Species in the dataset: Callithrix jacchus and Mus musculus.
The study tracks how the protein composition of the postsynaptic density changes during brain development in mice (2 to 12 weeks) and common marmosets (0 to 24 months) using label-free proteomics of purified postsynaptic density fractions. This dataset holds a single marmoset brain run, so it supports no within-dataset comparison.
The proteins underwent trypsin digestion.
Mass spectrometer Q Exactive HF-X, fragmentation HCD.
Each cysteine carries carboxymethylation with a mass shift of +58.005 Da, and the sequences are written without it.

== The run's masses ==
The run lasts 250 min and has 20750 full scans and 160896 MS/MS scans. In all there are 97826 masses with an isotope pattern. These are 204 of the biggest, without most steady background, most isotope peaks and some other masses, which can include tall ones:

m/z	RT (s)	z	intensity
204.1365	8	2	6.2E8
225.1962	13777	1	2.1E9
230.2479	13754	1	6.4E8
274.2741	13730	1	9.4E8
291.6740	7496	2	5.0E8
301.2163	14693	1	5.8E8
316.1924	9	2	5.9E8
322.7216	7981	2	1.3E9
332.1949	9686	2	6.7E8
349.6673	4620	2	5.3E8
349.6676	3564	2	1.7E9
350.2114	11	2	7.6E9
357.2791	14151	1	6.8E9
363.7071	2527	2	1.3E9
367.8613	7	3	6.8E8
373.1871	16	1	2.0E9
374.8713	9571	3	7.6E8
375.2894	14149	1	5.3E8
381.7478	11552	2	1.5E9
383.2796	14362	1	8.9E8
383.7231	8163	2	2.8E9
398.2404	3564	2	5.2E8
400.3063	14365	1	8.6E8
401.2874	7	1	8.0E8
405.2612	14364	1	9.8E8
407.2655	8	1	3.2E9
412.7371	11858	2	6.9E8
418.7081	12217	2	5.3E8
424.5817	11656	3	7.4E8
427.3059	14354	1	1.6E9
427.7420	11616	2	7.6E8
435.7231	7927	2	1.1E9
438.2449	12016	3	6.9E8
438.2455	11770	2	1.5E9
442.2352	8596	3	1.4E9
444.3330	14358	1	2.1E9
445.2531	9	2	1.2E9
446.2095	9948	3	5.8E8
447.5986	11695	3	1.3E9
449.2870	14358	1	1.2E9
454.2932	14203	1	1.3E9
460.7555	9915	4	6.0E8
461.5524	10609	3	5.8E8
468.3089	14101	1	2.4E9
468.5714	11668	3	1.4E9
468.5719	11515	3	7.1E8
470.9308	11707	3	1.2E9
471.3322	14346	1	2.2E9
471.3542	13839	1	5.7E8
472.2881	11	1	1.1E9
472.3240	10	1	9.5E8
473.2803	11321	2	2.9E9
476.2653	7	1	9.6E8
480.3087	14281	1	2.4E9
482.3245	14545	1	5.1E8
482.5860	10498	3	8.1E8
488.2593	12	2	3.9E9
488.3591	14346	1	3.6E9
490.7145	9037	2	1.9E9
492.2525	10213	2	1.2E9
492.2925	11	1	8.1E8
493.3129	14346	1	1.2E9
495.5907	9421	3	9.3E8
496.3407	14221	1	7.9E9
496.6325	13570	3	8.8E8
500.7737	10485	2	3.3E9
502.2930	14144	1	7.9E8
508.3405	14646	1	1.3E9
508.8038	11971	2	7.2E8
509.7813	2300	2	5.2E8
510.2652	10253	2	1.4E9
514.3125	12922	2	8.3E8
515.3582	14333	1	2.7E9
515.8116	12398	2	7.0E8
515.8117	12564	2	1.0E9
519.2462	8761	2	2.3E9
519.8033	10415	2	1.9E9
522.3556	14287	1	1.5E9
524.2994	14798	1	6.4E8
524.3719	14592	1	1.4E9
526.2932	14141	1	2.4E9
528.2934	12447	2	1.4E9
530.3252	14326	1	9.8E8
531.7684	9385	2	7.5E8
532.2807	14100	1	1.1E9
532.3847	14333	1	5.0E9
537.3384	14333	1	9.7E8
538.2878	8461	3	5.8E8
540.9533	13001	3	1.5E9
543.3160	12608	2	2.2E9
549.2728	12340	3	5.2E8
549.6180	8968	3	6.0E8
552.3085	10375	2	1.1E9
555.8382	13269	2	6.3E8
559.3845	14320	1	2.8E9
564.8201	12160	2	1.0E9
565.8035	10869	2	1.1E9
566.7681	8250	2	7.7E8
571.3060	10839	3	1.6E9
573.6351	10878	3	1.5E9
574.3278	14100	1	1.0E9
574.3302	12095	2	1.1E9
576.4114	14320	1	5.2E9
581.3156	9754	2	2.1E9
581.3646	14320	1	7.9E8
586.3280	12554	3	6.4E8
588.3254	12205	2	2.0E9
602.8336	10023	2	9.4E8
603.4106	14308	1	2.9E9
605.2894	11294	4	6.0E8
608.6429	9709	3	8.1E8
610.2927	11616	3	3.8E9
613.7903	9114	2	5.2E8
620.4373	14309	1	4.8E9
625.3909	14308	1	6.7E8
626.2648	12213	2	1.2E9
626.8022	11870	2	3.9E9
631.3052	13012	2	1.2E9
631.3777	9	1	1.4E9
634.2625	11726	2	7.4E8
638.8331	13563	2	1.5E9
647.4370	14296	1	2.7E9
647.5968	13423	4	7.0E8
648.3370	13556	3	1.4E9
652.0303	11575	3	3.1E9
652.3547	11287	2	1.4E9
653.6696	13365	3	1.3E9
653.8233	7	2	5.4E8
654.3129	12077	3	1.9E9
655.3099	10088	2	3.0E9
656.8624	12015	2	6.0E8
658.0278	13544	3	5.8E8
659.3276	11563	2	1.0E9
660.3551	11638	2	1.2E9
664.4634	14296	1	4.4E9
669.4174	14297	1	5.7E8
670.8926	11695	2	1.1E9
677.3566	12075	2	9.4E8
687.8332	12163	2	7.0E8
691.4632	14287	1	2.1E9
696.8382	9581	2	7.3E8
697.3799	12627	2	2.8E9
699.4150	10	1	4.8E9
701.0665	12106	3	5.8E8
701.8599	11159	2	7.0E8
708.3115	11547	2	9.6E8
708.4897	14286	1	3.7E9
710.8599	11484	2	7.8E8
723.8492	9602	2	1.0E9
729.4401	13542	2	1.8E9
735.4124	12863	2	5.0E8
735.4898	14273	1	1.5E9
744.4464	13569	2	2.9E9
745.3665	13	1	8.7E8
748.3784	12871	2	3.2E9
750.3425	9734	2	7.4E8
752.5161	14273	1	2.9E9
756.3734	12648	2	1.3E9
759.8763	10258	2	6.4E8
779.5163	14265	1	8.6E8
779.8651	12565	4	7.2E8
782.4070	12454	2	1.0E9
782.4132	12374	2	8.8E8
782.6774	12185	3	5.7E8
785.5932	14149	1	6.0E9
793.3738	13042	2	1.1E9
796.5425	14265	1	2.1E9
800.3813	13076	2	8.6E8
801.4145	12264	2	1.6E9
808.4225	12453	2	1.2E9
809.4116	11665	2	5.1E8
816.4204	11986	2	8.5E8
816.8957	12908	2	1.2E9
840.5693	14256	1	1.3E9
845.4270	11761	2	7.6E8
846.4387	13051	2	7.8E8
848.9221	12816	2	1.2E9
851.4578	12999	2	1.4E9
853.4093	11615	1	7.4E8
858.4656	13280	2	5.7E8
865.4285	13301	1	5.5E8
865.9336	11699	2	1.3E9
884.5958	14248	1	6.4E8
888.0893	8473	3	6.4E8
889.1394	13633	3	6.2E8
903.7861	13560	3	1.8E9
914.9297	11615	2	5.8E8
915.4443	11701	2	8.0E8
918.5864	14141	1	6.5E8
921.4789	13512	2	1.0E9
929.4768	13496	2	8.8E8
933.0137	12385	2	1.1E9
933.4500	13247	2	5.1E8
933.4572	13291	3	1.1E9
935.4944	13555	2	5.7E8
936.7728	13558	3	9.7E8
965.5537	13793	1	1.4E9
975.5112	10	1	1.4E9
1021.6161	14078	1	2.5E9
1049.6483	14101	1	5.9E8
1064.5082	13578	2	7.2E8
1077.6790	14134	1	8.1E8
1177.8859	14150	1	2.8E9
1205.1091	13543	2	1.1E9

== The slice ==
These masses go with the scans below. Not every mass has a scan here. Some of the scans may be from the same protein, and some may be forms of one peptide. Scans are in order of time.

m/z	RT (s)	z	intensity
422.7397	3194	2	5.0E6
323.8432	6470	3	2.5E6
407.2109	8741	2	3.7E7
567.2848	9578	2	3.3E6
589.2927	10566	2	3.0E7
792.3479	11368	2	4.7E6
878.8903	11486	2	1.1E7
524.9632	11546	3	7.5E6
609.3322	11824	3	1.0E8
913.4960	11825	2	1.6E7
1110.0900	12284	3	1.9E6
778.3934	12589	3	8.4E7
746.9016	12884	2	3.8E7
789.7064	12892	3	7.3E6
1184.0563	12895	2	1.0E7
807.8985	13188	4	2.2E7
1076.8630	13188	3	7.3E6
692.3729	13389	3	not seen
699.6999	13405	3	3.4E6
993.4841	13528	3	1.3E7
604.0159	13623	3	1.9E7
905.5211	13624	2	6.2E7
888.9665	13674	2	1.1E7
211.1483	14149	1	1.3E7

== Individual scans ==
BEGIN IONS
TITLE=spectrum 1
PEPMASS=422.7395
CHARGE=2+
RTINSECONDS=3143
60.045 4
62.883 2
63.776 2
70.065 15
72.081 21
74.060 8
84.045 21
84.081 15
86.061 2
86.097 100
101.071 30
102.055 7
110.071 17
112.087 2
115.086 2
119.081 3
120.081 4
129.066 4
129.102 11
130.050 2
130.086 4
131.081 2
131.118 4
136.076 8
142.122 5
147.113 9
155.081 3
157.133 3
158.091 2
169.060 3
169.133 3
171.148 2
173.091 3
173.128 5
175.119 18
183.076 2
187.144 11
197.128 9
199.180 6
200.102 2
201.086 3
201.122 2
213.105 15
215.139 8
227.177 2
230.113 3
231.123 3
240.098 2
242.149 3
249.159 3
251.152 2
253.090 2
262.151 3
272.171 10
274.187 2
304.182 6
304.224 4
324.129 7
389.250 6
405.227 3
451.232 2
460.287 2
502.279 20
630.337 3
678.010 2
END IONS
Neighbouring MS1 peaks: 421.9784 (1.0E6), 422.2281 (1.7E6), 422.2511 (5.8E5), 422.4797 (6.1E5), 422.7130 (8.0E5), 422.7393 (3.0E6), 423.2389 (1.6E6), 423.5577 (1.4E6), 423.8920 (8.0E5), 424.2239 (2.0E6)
Peptide matches:
#1 LTQPMVR	98%
Ions assigned: Imm-P = 70.065, Imm-V = 72.081, Imm-T = 74.060, Imm-Q-NH3 = 84.045, Imm-L/I = 86.097, Imm-Q = 101.071, Imm-R-NH3 = 112.087, y1-NH3 = 158.091, y1 = 175.119, a2 = 187.144, b2-H2O = 197.128, b2 = 215.139, internal TQ = 230.113, y2 = 274.187, y3 = 405.227, y4 = 502.279, y5 = 630.337

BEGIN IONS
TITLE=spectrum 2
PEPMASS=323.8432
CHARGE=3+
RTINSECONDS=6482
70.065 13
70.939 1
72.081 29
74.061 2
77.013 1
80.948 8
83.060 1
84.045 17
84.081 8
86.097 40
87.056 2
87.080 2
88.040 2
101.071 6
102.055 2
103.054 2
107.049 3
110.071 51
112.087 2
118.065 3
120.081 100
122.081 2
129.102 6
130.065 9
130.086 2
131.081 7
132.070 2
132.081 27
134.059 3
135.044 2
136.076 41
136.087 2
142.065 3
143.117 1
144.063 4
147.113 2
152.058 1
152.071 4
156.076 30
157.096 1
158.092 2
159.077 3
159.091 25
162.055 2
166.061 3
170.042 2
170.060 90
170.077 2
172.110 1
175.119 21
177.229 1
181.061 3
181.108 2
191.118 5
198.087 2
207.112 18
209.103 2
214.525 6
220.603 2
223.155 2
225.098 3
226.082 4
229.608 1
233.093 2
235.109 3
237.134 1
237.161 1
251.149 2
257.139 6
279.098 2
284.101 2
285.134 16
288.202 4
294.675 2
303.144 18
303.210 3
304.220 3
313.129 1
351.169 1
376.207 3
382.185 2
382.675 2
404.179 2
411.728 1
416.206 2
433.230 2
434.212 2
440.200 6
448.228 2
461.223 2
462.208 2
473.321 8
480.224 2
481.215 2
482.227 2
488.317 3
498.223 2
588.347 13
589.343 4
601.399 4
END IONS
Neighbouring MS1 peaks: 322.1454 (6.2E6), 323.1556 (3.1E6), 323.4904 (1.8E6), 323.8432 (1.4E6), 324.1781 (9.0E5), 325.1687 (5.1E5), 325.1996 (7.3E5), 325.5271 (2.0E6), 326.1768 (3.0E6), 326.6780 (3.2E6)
Peptide matches:
#1 FAYDGLKR	99%
Ions assigned: Imm-K-NH3 = 84.081, Imm-L/I = 86.097, Imm-D = 88.040, Imm-R-NH3 = 112.087, Imm-F = 120.081, Imm-Y = 136.076, y1-NH3 = 158.092, y1 = 175.119, a2 = 191.118, y4++ = 237.161, y5++ = 294.675, y2 = 303.210, y6++ = 376.207, y7++ = 411.728, y4 = 473.321, y5 = 588.347

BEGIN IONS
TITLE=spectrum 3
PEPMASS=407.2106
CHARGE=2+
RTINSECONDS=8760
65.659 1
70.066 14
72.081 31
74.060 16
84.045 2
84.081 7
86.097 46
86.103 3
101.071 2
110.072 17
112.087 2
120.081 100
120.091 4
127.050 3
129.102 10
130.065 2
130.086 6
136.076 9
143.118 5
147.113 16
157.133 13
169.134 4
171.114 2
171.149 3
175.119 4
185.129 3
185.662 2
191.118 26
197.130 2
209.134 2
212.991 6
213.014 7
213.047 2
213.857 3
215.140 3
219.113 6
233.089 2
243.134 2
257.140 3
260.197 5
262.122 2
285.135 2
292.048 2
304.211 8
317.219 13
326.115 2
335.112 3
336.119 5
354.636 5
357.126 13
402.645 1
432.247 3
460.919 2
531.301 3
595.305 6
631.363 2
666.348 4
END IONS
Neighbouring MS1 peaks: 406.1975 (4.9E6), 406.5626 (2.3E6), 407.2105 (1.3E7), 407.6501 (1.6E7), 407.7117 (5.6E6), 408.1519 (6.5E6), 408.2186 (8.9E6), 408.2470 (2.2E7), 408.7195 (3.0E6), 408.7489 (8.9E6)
Compared with scan 2, the neutral mass is about 156.10 Da lighter. Moved by the same mass: that scan's y2 to 147.113 (y1 here), y4 to 317.219 (y3 here), y5 to 432.247 (y4 here).
Peptide matches:
#1 FAYDGLK	99%
Ions assigned: Imm-K-NH3 = 84.081, Imm-L/I = 86.097, Imm-F = 120.081, y1-H2O = 129.102, y1-NH3 = 130.086, Imm-Y = 136.076, internal GL-CO = 143.118, y1 = 147.113, internal GL = 171.114, a2 = 191.118, b2 = 219.113, y2 = 260.197, y3 = 317.219, internal YDG = 336.119, y4 = 432.247, y5 = 595.305, y6 = 666.348

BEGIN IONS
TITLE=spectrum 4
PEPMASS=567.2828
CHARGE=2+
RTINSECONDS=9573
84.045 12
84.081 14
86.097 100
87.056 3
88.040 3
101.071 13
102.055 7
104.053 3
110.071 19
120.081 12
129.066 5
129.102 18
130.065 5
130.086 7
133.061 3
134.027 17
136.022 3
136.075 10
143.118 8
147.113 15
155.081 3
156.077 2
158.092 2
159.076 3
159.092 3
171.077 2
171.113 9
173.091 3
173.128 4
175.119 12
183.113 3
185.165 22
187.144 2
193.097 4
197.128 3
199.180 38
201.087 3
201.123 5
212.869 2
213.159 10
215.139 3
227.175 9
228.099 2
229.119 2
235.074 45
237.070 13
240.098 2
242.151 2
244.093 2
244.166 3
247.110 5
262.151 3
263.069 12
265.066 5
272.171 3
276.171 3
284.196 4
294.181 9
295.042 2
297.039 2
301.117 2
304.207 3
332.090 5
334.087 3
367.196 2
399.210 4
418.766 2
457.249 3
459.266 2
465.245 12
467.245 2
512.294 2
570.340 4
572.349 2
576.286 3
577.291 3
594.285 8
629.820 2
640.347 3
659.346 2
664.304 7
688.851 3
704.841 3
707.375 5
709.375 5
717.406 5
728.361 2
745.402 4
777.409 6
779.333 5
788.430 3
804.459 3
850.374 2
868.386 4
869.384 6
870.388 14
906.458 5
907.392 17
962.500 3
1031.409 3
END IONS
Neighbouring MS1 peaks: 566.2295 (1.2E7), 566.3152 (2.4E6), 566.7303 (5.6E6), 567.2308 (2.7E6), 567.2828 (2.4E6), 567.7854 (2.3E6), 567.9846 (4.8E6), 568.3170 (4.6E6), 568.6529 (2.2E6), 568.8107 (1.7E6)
Peptide matches:
#1 LLGADGGCITR	75%
Ions assigned: Imm-L/I = 86.097, Imm-D = 88.040, y1-NH3 = 158.092, y1 = 175.119, a2 = 199.180, b2 = 227.175, internal LGA = 242.151, internal GAD = 244.093, b3 = 284.196, y6 = 664.304, y7 = 779.333, y8 = 850.374, y9 = 907.392

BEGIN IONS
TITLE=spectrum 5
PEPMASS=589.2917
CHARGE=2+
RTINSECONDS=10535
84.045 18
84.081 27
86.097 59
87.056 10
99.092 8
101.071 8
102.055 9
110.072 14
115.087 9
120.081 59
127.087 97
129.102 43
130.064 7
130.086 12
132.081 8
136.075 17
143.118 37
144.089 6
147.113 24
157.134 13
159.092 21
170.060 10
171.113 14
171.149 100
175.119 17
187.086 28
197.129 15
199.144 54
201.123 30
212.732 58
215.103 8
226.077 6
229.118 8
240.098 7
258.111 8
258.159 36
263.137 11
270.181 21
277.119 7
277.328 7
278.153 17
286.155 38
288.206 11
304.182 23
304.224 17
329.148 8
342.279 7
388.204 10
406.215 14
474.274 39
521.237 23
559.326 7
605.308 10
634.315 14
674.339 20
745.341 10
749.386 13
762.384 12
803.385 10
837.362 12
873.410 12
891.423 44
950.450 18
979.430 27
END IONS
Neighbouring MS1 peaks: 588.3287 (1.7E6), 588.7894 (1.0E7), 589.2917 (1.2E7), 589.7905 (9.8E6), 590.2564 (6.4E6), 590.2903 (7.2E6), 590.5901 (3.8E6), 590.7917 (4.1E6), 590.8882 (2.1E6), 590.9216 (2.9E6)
Peptide matches:
#1 VVAACAMPVMK	95%
Ions assigned: Imm-K-NH3 = 84.081, y1-H2O = 129.102, y1-NH3 = 130.086, y1 = 147.113, a2 = 171.149, b2 = 199.144, b3 = 270.181, y2 = 278.153, y4 = 474.274, y5 = 605.308, y7 = 837.362, y9 = 979.430

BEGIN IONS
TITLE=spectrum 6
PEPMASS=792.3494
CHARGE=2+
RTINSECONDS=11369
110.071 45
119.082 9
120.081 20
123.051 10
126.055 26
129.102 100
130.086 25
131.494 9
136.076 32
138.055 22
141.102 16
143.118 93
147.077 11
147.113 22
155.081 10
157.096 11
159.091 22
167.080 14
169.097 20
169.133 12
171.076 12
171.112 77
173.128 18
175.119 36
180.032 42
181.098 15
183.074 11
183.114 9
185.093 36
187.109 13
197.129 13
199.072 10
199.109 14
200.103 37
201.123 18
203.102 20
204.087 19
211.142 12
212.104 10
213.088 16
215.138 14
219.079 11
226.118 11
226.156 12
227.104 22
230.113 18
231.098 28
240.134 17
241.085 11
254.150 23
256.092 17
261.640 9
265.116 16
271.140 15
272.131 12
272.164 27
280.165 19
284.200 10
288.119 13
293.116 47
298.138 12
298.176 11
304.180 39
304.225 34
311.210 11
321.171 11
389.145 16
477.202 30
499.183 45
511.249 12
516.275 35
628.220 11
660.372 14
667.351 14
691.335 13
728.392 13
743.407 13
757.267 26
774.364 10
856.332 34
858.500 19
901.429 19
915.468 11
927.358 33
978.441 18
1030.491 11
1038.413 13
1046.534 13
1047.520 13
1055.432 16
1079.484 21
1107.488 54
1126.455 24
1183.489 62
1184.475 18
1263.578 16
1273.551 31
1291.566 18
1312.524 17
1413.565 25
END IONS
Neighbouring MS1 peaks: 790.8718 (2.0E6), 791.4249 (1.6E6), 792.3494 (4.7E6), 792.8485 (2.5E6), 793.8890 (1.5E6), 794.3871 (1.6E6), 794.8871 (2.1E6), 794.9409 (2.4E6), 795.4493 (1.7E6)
Peptide matches:
#1 AVTEGAQAVEEPSIC + a sodium ion in place of a proton (+21.982 Da) (site open)	90%
Ions assigned: a2 = 143.118, b2 = 171.112, y1 = 180.032, b3-H2O = 254.150, internal AQA = 271.140, b3 = 272.164, internal PSI-H2O = 280.165, internal TEG = 288.119, y2 = 293.116, internal PSI = 298.176, y4 = 477.202, b6-H2O = 511.249, y5 = 628.220, y6 = 757.267, y7 = 856.332, y8 = 927.358, y9-NH3 = 1038.413, y9 = 1055.432, b11 = 1107.488, y10 = 1126.455, y11 = 1183.489, a13 = 1263.578, b13-H2O = 1273.551, b13 = 1291.566, y12 = 1312.524, y13 = 1413.565

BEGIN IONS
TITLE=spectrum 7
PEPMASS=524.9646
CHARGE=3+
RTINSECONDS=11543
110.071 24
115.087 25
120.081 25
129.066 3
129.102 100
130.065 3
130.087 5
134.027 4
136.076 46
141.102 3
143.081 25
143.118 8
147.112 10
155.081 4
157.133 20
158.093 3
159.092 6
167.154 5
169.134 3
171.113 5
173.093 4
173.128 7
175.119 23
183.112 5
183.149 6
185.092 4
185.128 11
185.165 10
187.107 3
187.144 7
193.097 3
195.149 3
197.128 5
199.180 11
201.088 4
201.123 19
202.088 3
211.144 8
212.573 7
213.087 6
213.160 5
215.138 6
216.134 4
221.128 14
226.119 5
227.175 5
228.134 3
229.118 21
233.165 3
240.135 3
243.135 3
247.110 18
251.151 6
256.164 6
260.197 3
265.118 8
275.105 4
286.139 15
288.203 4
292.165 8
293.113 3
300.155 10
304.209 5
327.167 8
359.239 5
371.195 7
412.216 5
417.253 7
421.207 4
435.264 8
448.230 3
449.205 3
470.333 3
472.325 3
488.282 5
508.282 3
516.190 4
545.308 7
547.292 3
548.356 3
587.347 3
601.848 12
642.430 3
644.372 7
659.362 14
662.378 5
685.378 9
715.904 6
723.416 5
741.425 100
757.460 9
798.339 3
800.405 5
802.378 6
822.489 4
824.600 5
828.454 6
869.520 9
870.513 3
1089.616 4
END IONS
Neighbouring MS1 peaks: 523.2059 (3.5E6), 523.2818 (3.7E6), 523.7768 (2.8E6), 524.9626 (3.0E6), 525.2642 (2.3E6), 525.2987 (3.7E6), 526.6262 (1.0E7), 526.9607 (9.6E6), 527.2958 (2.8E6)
Peptide matches:
#1 AALDLGYKPGVEAIR	99%
Ions assigned: a2 = 115.087, Imm-Y = 136.076, b2 = 143.081, y1-NH3 = 158.093, y1 = 175.119, b3 = 256.164, internal DLG = 286.139, y2 = 288.203, internal ALD = 300.155, y3 = 359.239, b4 = 371.195, y8++ = 435.264, internal DLGY = 449.205, y4 = 488.282, y9-NH3++ = 508.282, y10++ = 545.308, y5 = 587.347, y11++ = 601.848, y6 = 644.372, y12++ = 659.362, y13++ = 715.904, y7-H2O = 723.416, y7 = 741.425, y8 = 869.520

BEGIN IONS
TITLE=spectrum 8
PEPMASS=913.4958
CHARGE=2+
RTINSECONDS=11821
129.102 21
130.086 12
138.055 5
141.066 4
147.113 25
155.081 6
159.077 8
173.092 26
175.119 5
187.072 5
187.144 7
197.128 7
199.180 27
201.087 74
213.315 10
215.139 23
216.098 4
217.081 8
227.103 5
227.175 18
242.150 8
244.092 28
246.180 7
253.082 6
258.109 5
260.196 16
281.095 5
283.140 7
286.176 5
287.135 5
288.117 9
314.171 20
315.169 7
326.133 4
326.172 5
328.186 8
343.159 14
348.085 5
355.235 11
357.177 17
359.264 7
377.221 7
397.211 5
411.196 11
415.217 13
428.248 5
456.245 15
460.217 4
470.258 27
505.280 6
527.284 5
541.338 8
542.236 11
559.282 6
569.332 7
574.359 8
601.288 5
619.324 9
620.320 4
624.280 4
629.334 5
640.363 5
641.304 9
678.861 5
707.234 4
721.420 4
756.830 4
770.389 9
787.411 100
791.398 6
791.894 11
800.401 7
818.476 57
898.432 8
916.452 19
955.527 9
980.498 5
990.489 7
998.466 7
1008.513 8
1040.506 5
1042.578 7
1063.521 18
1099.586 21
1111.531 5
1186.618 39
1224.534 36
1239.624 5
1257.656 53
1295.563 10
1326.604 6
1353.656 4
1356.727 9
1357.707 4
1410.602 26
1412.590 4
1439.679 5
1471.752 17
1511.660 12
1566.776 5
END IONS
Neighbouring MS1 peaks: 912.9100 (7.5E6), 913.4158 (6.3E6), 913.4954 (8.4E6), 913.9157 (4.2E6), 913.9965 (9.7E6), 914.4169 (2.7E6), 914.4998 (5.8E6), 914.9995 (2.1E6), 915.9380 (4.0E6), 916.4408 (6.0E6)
Peptide matches:
#1 ILQDVASGSHPFSQVLK	99%
Ions assigned: y1-H2O = 129.102, y1-NH3 = 130.086, y1 = 147.113, a2 = 199.180, internal ASG = 216.098, b2 = 227.175, y2 = 260.196, internal QDV = 343.159, b3 = 355.235, internal LQD = 357.177, y3 = 359.264, internal SQVL = 428.248, internal LQDV = 456.245, internal PFSQ = 460.217, b4 = 470.258, a5 = 541.338, b5 = 569.332, y5 = 574.359, y12-H2O++ = 620.320, y12++ = 629.334, b6 = 640.363, y13++ = 678.861, y6 = 721.420, y15-H2O++ = 791.398, y15-NH3++ = 791.894, y15++ = 800.401, y7 = 818.476, y8 = 955.527, b10-H2O = 990.489, b10 = 1008.513, y9 = 1042.578, y10 = 1099.586, y11 = 1186.618, y12-H2O = 1239.624, y12 = 1257.656, y13 = 1356.727, y14 = 1471.752, b15 = 1566.776

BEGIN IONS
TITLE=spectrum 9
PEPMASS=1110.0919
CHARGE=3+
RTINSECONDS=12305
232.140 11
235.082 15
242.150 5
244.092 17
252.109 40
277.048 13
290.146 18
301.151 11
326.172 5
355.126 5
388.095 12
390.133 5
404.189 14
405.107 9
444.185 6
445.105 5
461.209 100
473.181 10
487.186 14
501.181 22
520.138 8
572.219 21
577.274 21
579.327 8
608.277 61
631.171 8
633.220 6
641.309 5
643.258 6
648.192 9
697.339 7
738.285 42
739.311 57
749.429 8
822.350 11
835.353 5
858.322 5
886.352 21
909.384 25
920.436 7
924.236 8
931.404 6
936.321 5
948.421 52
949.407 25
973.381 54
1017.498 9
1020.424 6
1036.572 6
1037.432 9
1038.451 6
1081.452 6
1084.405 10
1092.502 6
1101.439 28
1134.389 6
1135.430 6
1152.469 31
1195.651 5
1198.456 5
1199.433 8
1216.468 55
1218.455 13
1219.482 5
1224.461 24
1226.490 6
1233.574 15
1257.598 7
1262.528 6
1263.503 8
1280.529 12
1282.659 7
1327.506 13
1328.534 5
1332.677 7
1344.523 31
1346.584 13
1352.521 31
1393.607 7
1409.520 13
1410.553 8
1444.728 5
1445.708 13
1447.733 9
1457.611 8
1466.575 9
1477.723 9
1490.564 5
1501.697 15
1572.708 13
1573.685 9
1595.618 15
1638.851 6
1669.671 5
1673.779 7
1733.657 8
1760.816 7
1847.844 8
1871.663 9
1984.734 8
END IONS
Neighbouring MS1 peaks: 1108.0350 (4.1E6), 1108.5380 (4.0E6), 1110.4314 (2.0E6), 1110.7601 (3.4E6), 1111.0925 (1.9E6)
Peptide matches:
#1 NHPLDCPICDQGGECDLQDQSM[Oxidation]MFGNDR	95%
Ions assigned: b2-NH3 = 235.082, internal LQ = 242.150, internal DQ = 244.092, b2 = 252.109, internal DC = 277.048, y2 = 290.146, internal PLD = 326.172, internal LDC = 390.133, y3 = 404.189, internal CDQ = 405.107, y4-NH3 = 444.185, y4 = 461.209, internal PLDC = 487.186, b5 = 577.274, y5 = 608.277, b6 = 738.285, y6 = 739.311, y7-CH4SO = 822.350, b7 = 835.353, y14-H2O++ = 858.322, y7 = 886.352, y8-CH4SO = 909.384, b8-NH3 = 931.404, b16++ = 936.321, b8 = 948.421, y8 = 973.381, y9-NH3 = 1084.405, y9 = 1101.439, y10-CH4SO = 1152.469, y10-H2O = 1198.456, y10-NH3 = 1199.433, y10 = 1216.468, b10 = 1224.461, y11-CH4SO = 1280.529, y11-NH3 = 1327.506, y11 = 1344.523, b11 = 1352.521, y12-CH4SO = 1393.607, b12 = 1409.520, y12 = 1457.611, b13 = 1466.575, y25++ = 1490.564, b14 = 1595.618, y14 = 1733.657, b16 = 1871.663, b17 = 1984.734

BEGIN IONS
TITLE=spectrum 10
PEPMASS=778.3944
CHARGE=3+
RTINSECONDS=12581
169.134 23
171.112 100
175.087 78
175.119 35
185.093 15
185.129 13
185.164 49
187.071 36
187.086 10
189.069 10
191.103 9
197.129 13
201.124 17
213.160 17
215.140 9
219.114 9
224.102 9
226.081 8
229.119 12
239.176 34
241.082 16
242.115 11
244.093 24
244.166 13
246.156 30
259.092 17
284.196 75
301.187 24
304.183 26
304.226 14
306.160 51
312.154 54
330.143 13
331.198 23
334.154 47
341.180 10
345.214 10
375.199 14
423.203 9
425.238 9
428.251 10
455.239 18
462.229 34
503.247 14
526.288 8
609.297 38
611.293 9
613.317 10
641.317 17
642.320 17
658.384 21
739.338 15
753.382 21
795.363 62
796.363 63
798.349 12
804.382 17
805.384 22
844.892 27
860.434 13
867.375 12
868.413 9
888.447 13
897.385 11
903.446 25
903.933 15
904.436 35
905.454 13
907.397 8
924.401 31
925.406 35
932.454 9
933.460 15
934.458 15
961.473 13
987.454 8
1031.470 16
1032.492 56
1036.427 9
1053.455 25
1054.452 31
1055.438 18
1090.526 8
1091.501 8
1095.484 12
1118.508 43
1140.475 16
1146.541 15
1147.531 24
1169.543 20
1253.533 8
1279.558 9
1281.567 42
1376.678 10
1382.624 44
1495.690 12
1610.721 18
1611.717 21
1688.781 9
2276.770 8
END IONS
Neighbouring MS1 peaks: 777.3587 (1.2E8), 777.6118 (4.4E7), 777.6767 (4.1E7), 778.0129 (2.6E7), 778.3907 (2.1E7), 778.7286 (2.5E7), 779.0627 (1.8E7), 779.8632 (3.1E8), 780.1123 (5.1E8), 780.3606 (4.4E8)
Peptide matches:
#1 VALVGSPVDLTYSYDHLGDSPK	99%
Ions assigned: b2 = 171.112, internal GSP-H2O = 224.102, internal GSP = 242.115, y2 = 244.166, b3 = 284.196, internal PVD = 312.154, y3 = 331.198, internal VGSP = 341.180, internal PVDL = 425.238, y5 = 503.247, internal PVDLT = 526.288, y13-H2O++ = 739.338, y7 = 753.382, y8 = 868.413, y16++ = 903.933, y9 = 1031.470, y10 = 1118.508, y11 = 1281.567, y12 = 1382.624, y13 = 1495.690, y14 = 1610.721, y14 iso1 = 1611.717

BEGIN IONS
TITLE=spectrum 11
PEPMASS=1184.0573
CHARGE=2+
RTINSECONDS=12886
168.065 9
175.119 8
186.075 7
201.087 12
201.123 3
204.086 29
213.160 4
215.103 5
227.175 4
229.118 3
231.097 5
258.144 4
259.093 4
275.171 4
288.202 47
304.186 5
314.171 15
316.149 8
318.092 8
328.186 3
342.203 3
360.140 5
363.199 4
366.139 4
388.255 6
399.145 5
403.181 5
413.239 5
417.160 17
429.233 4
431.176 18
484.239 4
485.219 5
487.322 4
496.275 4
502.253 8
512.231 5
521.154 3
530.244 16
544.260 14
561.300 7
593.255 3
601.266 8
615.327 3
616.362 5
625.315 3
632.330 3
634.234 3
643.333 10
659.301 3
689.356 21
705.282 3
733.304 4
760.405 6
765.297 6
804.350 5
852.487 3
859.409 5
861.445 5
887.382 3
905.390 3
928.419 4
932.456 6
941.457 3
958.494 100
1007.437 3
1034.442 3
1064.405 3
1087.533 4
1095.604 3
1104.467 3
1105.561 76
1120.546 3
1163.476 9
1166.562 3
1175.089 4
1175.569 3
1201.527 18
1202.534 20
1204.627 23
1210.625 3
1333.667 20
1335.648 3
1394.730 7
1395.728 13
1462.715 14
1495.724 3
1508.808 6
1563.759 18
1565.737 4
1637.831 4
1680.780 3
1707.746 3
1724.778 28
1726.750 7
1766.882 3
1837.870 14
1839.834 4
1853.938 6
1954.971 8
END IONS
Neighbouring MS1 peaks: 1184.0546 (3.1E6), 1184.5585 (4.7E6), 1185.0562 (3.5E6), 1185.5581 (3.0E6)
Peptide matches:
#1 VDSDILCTEEVFPTAGAGTDLR	99%
Ions assigned: y1 = 175.119, internal DI-CO = 201.123, b2 = 215.103, internal IL = 227.175, internal DI = 229.118, internal TE = 231.097, internal EE = 259.093, y2 = 288.202, internal SDI = 316.149, internal DSD = 318.092, internal DIL = 342.203, internal TEE = 360.140, b4-H2O = 399.145, b4 = 417.160, internal SDIL = 429.233, internal DSDI = 431.176, a5 = 502.253, b5-H2O = 512.231, internal CTEE = 521.154, b5 = 530.244, y5 = 561.300, b6-H2O = 625.315, y6 = 632.330, b6 = 643.333, y7 = 689.356, b7 = 804.350, y9 = 861.445, b8-H2O = 887.382, b8 = 905.390, y10-NH3 = 941.457, y10 = 958.494, b9 = 1034.442, y11 = 1105.561, b10 = 1163.476, y12 = 1204.627, y13 = 1333.667, y14 = 1462.715, y15 = 1563.759, y16-NH3 = 1707.746, y16 = 1724.778, y17 = 1837.870

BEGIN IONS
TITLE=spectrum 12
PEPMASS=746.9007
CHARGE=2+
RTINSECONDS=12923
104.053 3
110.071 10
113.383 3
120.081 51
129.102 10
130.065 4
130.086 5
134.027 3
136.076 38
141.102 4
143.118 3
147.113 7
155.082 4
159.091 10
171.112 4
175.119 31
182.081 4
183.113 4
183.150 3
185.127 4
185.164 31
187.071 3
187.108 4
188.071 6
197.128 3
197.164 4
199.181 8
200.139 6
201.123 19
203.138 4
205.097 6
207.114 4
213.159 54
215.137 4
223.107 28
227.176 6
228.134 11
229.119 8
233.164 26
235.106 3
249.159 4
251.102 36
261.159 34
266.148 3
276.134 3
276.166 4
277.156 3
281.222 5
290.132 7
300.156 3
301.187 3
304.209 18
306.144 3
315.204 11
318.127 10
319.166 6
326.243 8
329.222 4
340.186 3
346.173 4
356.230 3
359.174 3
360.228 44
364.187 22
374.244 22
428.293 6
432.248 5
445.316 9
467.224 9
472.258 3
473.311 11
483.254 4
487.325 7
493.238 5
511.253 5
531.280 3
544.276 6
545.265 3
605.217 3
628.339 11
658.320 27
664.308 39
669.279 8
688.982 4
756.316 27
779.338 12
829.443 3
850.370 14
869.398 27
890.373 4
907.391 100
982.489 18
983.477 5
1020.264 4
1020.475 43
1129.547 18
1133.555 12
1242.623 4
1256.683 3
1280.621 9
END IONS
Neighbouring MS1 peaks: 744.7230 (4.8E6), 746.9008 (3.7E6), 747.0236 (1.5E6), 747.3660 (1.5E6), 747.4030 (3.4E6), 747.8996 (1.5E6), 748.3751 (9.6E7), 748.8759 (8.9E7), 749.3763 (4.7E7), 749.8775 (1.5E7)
Peptide matches:
#1 VLFLLGADGGCITR	90%
Ions assigned: Imm-F = 120.081, y1 = 175.119, a2 = 185.164, b2 = 213.159, y2 = 276.166, b3 = 360.228, internal LFL = 374.244, a4 = 445.316, b4 = 473.311, internal LFLL = 487.325, y6 = 664.308, y7 = 779.338, y8 = 850.370, y9-NH3 = 890.373, y9 = 907.391, y10 = 1020.475, y11 = 1133.555, y12 = 1280.621

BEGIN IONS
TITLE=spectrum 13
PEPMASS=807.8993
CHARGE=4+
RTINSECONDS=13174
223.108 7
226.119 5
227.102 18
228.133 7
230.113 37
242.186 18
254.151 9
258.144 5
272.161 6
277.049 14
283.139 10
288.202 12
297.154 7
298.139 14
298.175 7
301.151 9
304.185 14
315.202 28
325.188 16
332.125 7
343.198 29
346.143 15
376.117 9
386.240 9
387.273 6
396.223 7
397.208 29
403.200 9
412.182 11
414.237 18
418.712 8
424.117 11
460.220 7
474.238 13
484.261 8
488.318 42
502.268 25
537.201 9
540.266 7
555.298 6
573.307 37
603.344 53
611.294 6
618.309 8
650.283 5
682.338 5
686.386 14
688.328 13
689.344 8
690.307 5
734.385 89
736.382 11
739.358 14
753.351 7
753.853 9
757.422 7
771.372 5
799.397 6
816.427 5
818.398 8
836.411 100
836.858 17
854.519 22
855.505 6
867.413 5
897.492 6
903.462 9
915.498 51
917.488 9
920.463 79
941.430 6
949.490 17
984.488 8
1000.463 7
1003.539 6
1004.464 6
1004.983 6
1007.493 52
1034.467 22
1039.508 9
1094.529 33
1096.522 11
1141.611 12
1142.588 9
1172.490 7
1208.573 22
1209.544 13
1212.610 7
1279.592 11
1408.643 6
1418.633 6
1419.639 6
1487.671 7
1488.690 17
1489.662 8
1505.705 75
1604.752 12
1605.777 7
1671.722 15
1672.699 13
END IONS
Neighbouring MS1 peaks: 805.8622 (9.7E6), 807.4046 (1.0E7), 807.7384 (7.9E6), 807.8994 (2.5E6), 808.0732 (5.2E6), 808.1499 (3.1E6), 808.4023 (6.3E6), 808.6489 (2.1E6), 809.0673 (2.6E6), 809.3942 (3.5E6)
Peptide matches:
#1 DCFIIYQGHHGDVGAPIADVILPGAAYTEK	90%
Ions assigned: y2-H2O = 258.144, b2 = 277.049, y5-H2O++ = 297.154, y8++ = 418.712, b3 = 424.117, b4 = 537.201, y4 = 540.266, y5 = 611.294, b5 = 650.283, y6 = 682.338, y7 = 739.358, y8-H2O = 818.398, y8 = 836.411, b17++ = 941.430, y9 = 949.490, b19++ = 1034.467, b15 = 1671.722

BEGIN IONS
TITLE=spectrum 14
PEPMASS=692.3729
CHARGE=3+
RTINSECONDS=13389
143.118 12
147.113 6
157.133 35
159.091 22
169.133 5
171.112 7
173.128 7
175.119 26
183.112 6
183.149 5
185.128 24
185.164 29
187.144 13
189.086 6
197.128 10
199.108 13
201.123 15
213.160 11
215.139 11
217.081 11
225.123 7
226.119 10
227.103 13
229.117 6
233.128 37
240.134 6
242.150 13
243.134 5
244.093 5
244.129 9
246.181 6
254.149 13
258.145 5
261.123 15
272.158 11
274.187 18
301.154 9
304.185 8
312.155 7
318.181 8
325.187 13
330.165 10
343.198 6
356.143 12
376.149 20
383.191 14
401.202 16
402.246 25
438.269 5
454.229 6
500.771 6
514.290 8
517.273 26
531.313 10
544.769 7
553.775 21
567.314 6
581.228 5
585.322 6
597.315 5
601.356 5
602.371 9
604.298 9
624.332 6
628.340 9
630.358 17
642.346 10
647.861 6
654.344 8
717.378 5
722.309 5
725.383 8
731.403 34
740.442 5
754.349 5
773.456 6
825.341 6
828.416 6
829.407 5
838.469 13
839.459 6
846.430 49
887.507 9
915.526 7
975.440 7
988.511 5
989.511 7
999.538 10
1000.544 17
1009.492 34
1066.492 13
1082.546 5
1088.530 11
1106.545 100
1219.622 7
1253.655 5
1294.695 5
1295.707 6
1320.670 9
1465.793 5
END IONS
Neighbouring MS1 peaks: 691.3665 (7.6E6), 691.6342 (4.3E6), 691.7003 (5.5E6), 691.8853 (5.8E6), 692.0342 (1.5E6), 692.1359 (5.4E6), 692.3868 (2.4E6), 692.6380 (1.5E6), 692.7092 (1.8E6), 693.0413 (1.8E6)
Peptide matches:
#1 ALSEIAGITLPYDTLDQVR	99%
Ions assigned: internal GI-CO = 143.118, a2 = 157.133, internal GI = 171.112, internal LS-CO = 173.128, y1 = 175.119, internal LS-H2O = 183.112, b2 = 185.128, internal IT-CO = 187.144, internal SE-CO = 189.086, internal IT-H2O = 197.128, internal LS = 201.123, internal IT = 215.139, internal SE = 217.081, internal EI-H2O = 225.123, internal LD = 229.117, internal PY-CO = 233.128, internal IAG = 242.150, internal EI = 243.134, internal DQ = 244.093, b3-H2O = 254.149, internal PY = 261.123, b3 = 272.158, y2 = 274.187, internal LSE-H2O = 312.155, internal LSE = 330.165, internal AGIT = 343.198, internal PYD = 376.149, b4-H2O = 383.191, b4 = 401.202, y3 = 402.246, b5 = 514.290, y4 = 517.273, y9-H2O++ = 544.769, y9++ = 553.775, b6-H2O = 567.314, b6 = 585.322, b7-H2O = 624.332, y5 = 630.358, b7 = 642.346, y12++ = 717.378, y6 = 731.403, y7-H2O = 828.416, y7-NH3 = 829.407, b9-H2O = 838.469, y7 = 846.430, y8 = 1009.492, y9-H2O = 1088.530, y9 = 1106.545, y10 = 1219.622, y11 = 1320.670

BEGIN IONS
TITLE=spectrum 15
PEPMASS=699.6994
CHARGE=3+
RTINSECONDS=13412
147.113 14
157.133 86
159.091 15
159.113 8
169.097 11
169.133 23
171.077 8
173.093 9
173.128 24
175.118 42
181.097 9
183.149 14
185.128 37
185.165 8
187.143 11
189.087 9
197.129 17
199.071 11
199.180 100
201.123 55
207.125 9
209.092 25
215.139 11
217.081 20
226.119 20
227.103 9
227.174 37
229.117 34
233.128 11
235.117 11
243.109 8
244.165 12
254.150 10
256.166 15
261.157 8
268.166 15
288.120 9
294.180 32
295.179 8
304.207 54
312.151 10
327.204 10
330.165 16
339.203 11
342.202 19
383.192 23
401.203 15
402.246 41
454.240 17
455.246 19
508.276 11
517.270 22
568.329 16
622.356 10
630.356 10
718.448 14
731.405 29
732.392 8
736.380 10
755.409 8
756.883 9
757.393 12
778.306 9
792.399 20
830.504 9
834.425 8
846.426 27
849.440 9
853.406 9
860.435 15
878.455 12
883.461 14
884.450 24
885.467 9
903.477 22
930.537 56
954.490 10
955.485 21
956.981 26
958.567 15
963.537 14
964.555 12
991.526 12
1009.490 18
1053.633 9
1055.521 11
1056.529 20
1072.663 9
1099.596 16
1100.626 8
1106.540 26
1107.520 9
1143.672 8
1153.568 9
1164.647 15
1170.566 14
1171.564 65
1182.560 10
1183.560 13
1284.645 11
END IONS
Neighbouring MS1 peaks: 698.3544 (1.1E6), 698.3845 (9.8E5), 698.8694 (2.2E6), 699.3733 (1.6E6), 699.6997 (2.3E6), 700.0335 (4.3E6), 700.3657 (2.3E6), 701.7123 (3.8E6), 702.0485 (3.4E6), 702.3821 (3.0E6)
Peptide matches: no reliable match

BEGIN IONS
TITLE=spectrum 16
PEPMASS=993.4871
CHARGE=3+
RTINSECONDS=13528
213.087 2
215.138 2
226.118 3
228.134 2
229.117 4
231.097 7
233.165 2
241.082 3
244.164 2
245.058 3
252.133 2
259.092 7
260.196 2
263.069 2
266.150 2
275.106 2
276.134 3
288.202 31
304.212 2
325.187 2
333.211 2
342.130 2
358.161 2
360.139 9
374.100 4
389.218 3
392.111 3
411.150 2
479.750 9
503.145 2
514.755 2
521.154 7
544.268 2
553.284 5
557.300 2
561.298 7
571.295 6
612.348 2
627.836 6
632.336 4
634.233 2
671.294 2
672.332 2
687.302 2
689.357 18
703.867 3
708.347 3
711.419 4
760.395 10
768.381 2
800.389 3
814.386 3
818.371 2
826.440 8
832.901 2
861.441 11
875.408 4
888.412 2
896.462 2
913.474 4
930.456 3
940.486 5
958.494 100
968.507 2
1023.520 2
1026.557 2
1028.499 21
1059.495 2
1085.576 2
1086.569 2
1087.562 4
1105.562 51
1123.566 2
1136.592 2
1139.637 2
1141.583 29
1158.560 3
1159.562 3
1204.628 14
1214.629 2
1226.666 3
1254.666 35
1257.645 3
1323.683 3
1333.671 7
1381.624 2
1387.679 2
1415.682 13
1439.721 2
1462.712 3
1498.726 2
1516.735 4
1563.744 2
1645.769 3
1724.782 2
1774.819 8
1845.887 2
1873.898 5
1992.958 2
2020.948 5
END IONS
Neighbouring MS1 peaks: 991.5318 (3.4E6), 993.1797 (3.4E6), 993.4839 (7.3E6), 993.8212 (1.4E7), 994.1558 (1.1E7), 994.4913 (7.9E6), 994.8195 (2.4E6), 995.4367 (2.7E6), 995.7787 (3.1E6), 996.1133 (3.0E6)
Against scan 11, this peptide measures about 611.34 Da heavier. Shared peaks include scan 11's y7, y9, y10, y11, y12, y13, y14 and y16. Moved by the same mass: that scan's b2 to 826.440 (b7 here), b4 to 1028.499 (b9 here), b5 to 1141.583 (b10 here), b6 to 1254.666 (b11 here), b7 to 1415.682 (b12 here).
Peptide matches:
#1 DLLNRVDSDILCTEEVFPTAGAGTDLR	99%
Ions assigned: internal TE-H2O = 213.087, internal LN = 228.134, b2 = 229.117, internal TE = 231.097, internal EE-H2O = 241.082, internal CT-H2O = 245.058, internal EE = 259.092, internal CT = 263.069, internal LC = 275.106, y2 = 288.202, internal TEE-H2O = 342.130, internal EEV = 358.161, internal TEE = 360.139, internal CTE-H2O = 374.100, internal CTE = 392.111, y10++ = 479.750, b9++ = 514.755, internal CTEE = 521.154, y5-NH3 = 544.268, y11++ = 553.284, y5 = 561.298, b10++ = 571.295, b5 = 612.348, b11++ = 627.836, y6 = 632.336, y7-NH3 = 672.332, y7 = 689.357, b12++ = 708.347, b6 = 711.419, y8 = 760.395, b14-H2O++ = 814.386, b7 = 826.440, y9 = 861.441, b8 = 913.474, y10-H2O = 940.486, y10 = 958.494, b9 = 1028.499, b18++ = 1059.495, y11 = 1105.562, b10-H2O = 1123.566, b10 = 1141.583, y12 = 1204.628, a11 = 1226.666, b11 = 1254.666, y13 = 1333.671, a12 = 1387.679, b12 = 1415.682, y14 = 1462.712, b13-H2O = 1498.726, b13 = 1516.735, b14 = 1645.769, y16 = 1724.782, b15 = 1774.819, a16 = 1845.887, b16 = 1873.898, a17 = 1992.958, b17 = 2020.948

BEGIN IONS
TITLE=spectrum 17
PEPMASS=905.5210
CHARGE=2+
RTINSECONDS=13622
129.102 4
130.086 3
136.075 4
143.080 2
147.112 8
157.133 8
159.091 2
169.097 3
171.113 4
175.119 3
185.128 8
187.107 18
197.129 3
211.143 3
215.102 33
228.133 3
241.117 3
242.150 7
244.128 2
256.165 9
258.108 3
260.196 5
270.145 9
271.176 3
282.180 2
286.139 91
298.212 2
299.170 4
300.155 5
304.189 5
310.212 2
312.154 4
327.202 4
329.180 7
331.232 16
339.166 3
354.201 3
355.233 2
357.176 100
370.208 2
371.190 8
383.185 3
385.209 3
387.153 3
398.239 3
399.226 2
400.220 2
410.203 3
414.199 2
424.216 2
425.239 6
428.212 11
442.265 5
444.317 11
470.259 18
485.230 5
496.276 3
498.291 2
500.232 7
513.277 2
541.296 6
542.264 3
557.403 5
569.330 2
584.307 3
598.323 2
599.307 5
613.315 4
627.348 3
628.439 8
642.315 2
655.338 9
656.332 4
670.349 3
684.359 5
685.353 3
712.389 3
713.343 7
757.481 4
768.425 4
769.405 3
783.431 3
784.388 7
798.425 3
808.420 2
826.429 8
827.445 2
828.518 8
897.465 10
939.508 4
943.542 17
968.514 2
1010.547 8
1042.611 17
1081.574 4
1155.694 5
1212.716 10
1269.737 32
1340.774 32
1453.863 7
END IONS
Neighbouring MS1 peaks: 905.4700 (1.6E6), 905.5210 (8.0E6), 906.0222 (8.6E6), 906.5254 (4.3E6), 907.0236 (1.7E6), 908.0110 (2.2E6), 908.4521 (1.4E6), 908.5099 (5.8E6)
Peptide matches:
#1 DVAAIAGGLVDAEALIALK	99%
Ions assigned: y1-H2O = 129.102, y1-NH3 = 130.086, internal AA = 143.080, y1 = 147.112, internal AI-CO = 157.133, internal VA = 171.113, internal AI = 185.128, a2 = 187.107, b2 = 215.102, internal GGL = 228.133, internal VAA = 242.150, internal AAI = 256.165, y2 = 260.196, b3 = 286.139, internal ALI = 298.212, internal IAGG = 299.170, internal AAIA = 327.202, a4 = 329.180, y3 = 331.232, b4-H2O = 339.166, internal VAAI = 355.233, b4 = 357.176, internal GLVD = 385.209, internal LVDA = 399.226, a5 = 442.265, y4 = 444.317, b5 = 470.259, b6 = 541.296, y5 = 557.403, b7 = 598.323, a8 = 627.348, y6 = 628.439, b8 = 655.338, y7 = 757.481, b9 = 768.425, y8 = 828.518, y9 = 943.542, y10 = 1042.611, y11 = 1155.694, y12 = 1212.716, y13 = 1269.737, y14 = 1340.774, y15 = 1453.863

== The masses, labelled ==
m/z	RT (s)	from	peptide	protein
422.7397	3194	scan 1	LTQPMVR	NDUFS1
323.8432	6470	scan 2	FAYDGLKR	NDUFS1
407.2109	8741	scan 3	FAYDGLK	NDUFS1
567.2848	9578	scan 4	LLGADGGCITR (uncertain)	NDUFS1, if the peptide is right
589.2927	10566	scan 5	VVAACAMPVMK	NDUFS1
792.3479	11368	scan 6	AVTEGAQAVEEPSIC, carrying a sodium ion in place of a proton (+21.982 Da) at an undetermined site	NDUFS1
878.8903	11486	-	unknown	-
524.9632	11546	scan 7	AALDLGYKPGVEAIR	NDUFS1
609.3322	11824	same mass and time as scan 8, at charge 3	ILQDVASGSHPFSQVLK	NDUFS1
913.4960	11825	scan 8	ILQDVASGSHPFSQVLK	NDUFS1
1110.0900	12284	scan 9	NHPLDCPICDQGGECDLQDQSM[Oxidation]MFGNDR	NDUFS1
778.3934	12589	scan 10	VALVGSPVDLTYSYDHLGDSPK	NDUFS1
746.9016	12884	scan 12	VLFLLGADGGCITR	NDUFS1
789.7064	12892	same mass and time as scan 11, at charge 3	VDSDILCTEEVFPTAGAGTDLR	NDUFS1
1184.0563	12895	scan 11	VDSDILCTEEVFPTAGAGTDLR	NDUFS1
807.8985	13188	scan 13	DCFIIYQGHHGDVGAPIADVILPGAAYTEK	NDUFS1
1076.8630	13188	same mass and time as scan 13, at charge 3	DCFIIYQGHHGDVGAPIADVILPGAAYTEK	NDUFS1
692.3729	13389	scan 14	ALSEIAGITLPYDTLDQVR	NDUFS1
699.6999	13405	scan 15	unknown	-
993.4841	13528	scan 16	DLLNRVDSDILCTEEVFPTAGAGTDLR	NDUFS1
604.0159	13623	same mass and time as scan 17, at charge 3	DVAAIAGGLVDAEALIALK	NDUFS1
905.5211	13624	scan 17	DVAAIAGGLVDAEALIALK	NDUFS1
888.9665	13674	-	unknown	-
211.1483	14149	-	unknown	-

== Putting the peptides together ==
- Scans 1, 2, 3, 5, 6, 7, 8, 9, 10, 11, 12, 13, 14, 16 and 17: 15 peptides of NADH-ubiquinone oxidoreductase 75 kDa subunit, mitochondrial (NDUFS1, A0A5F4VS03). These scans cover residues 102-112, 137-164, 306-313, 316-322, 351-396, 443-481, 538-552, 558-571, 577-606, 639-657 and 727-741 of its 741 residues. Scan 4 may belong here too.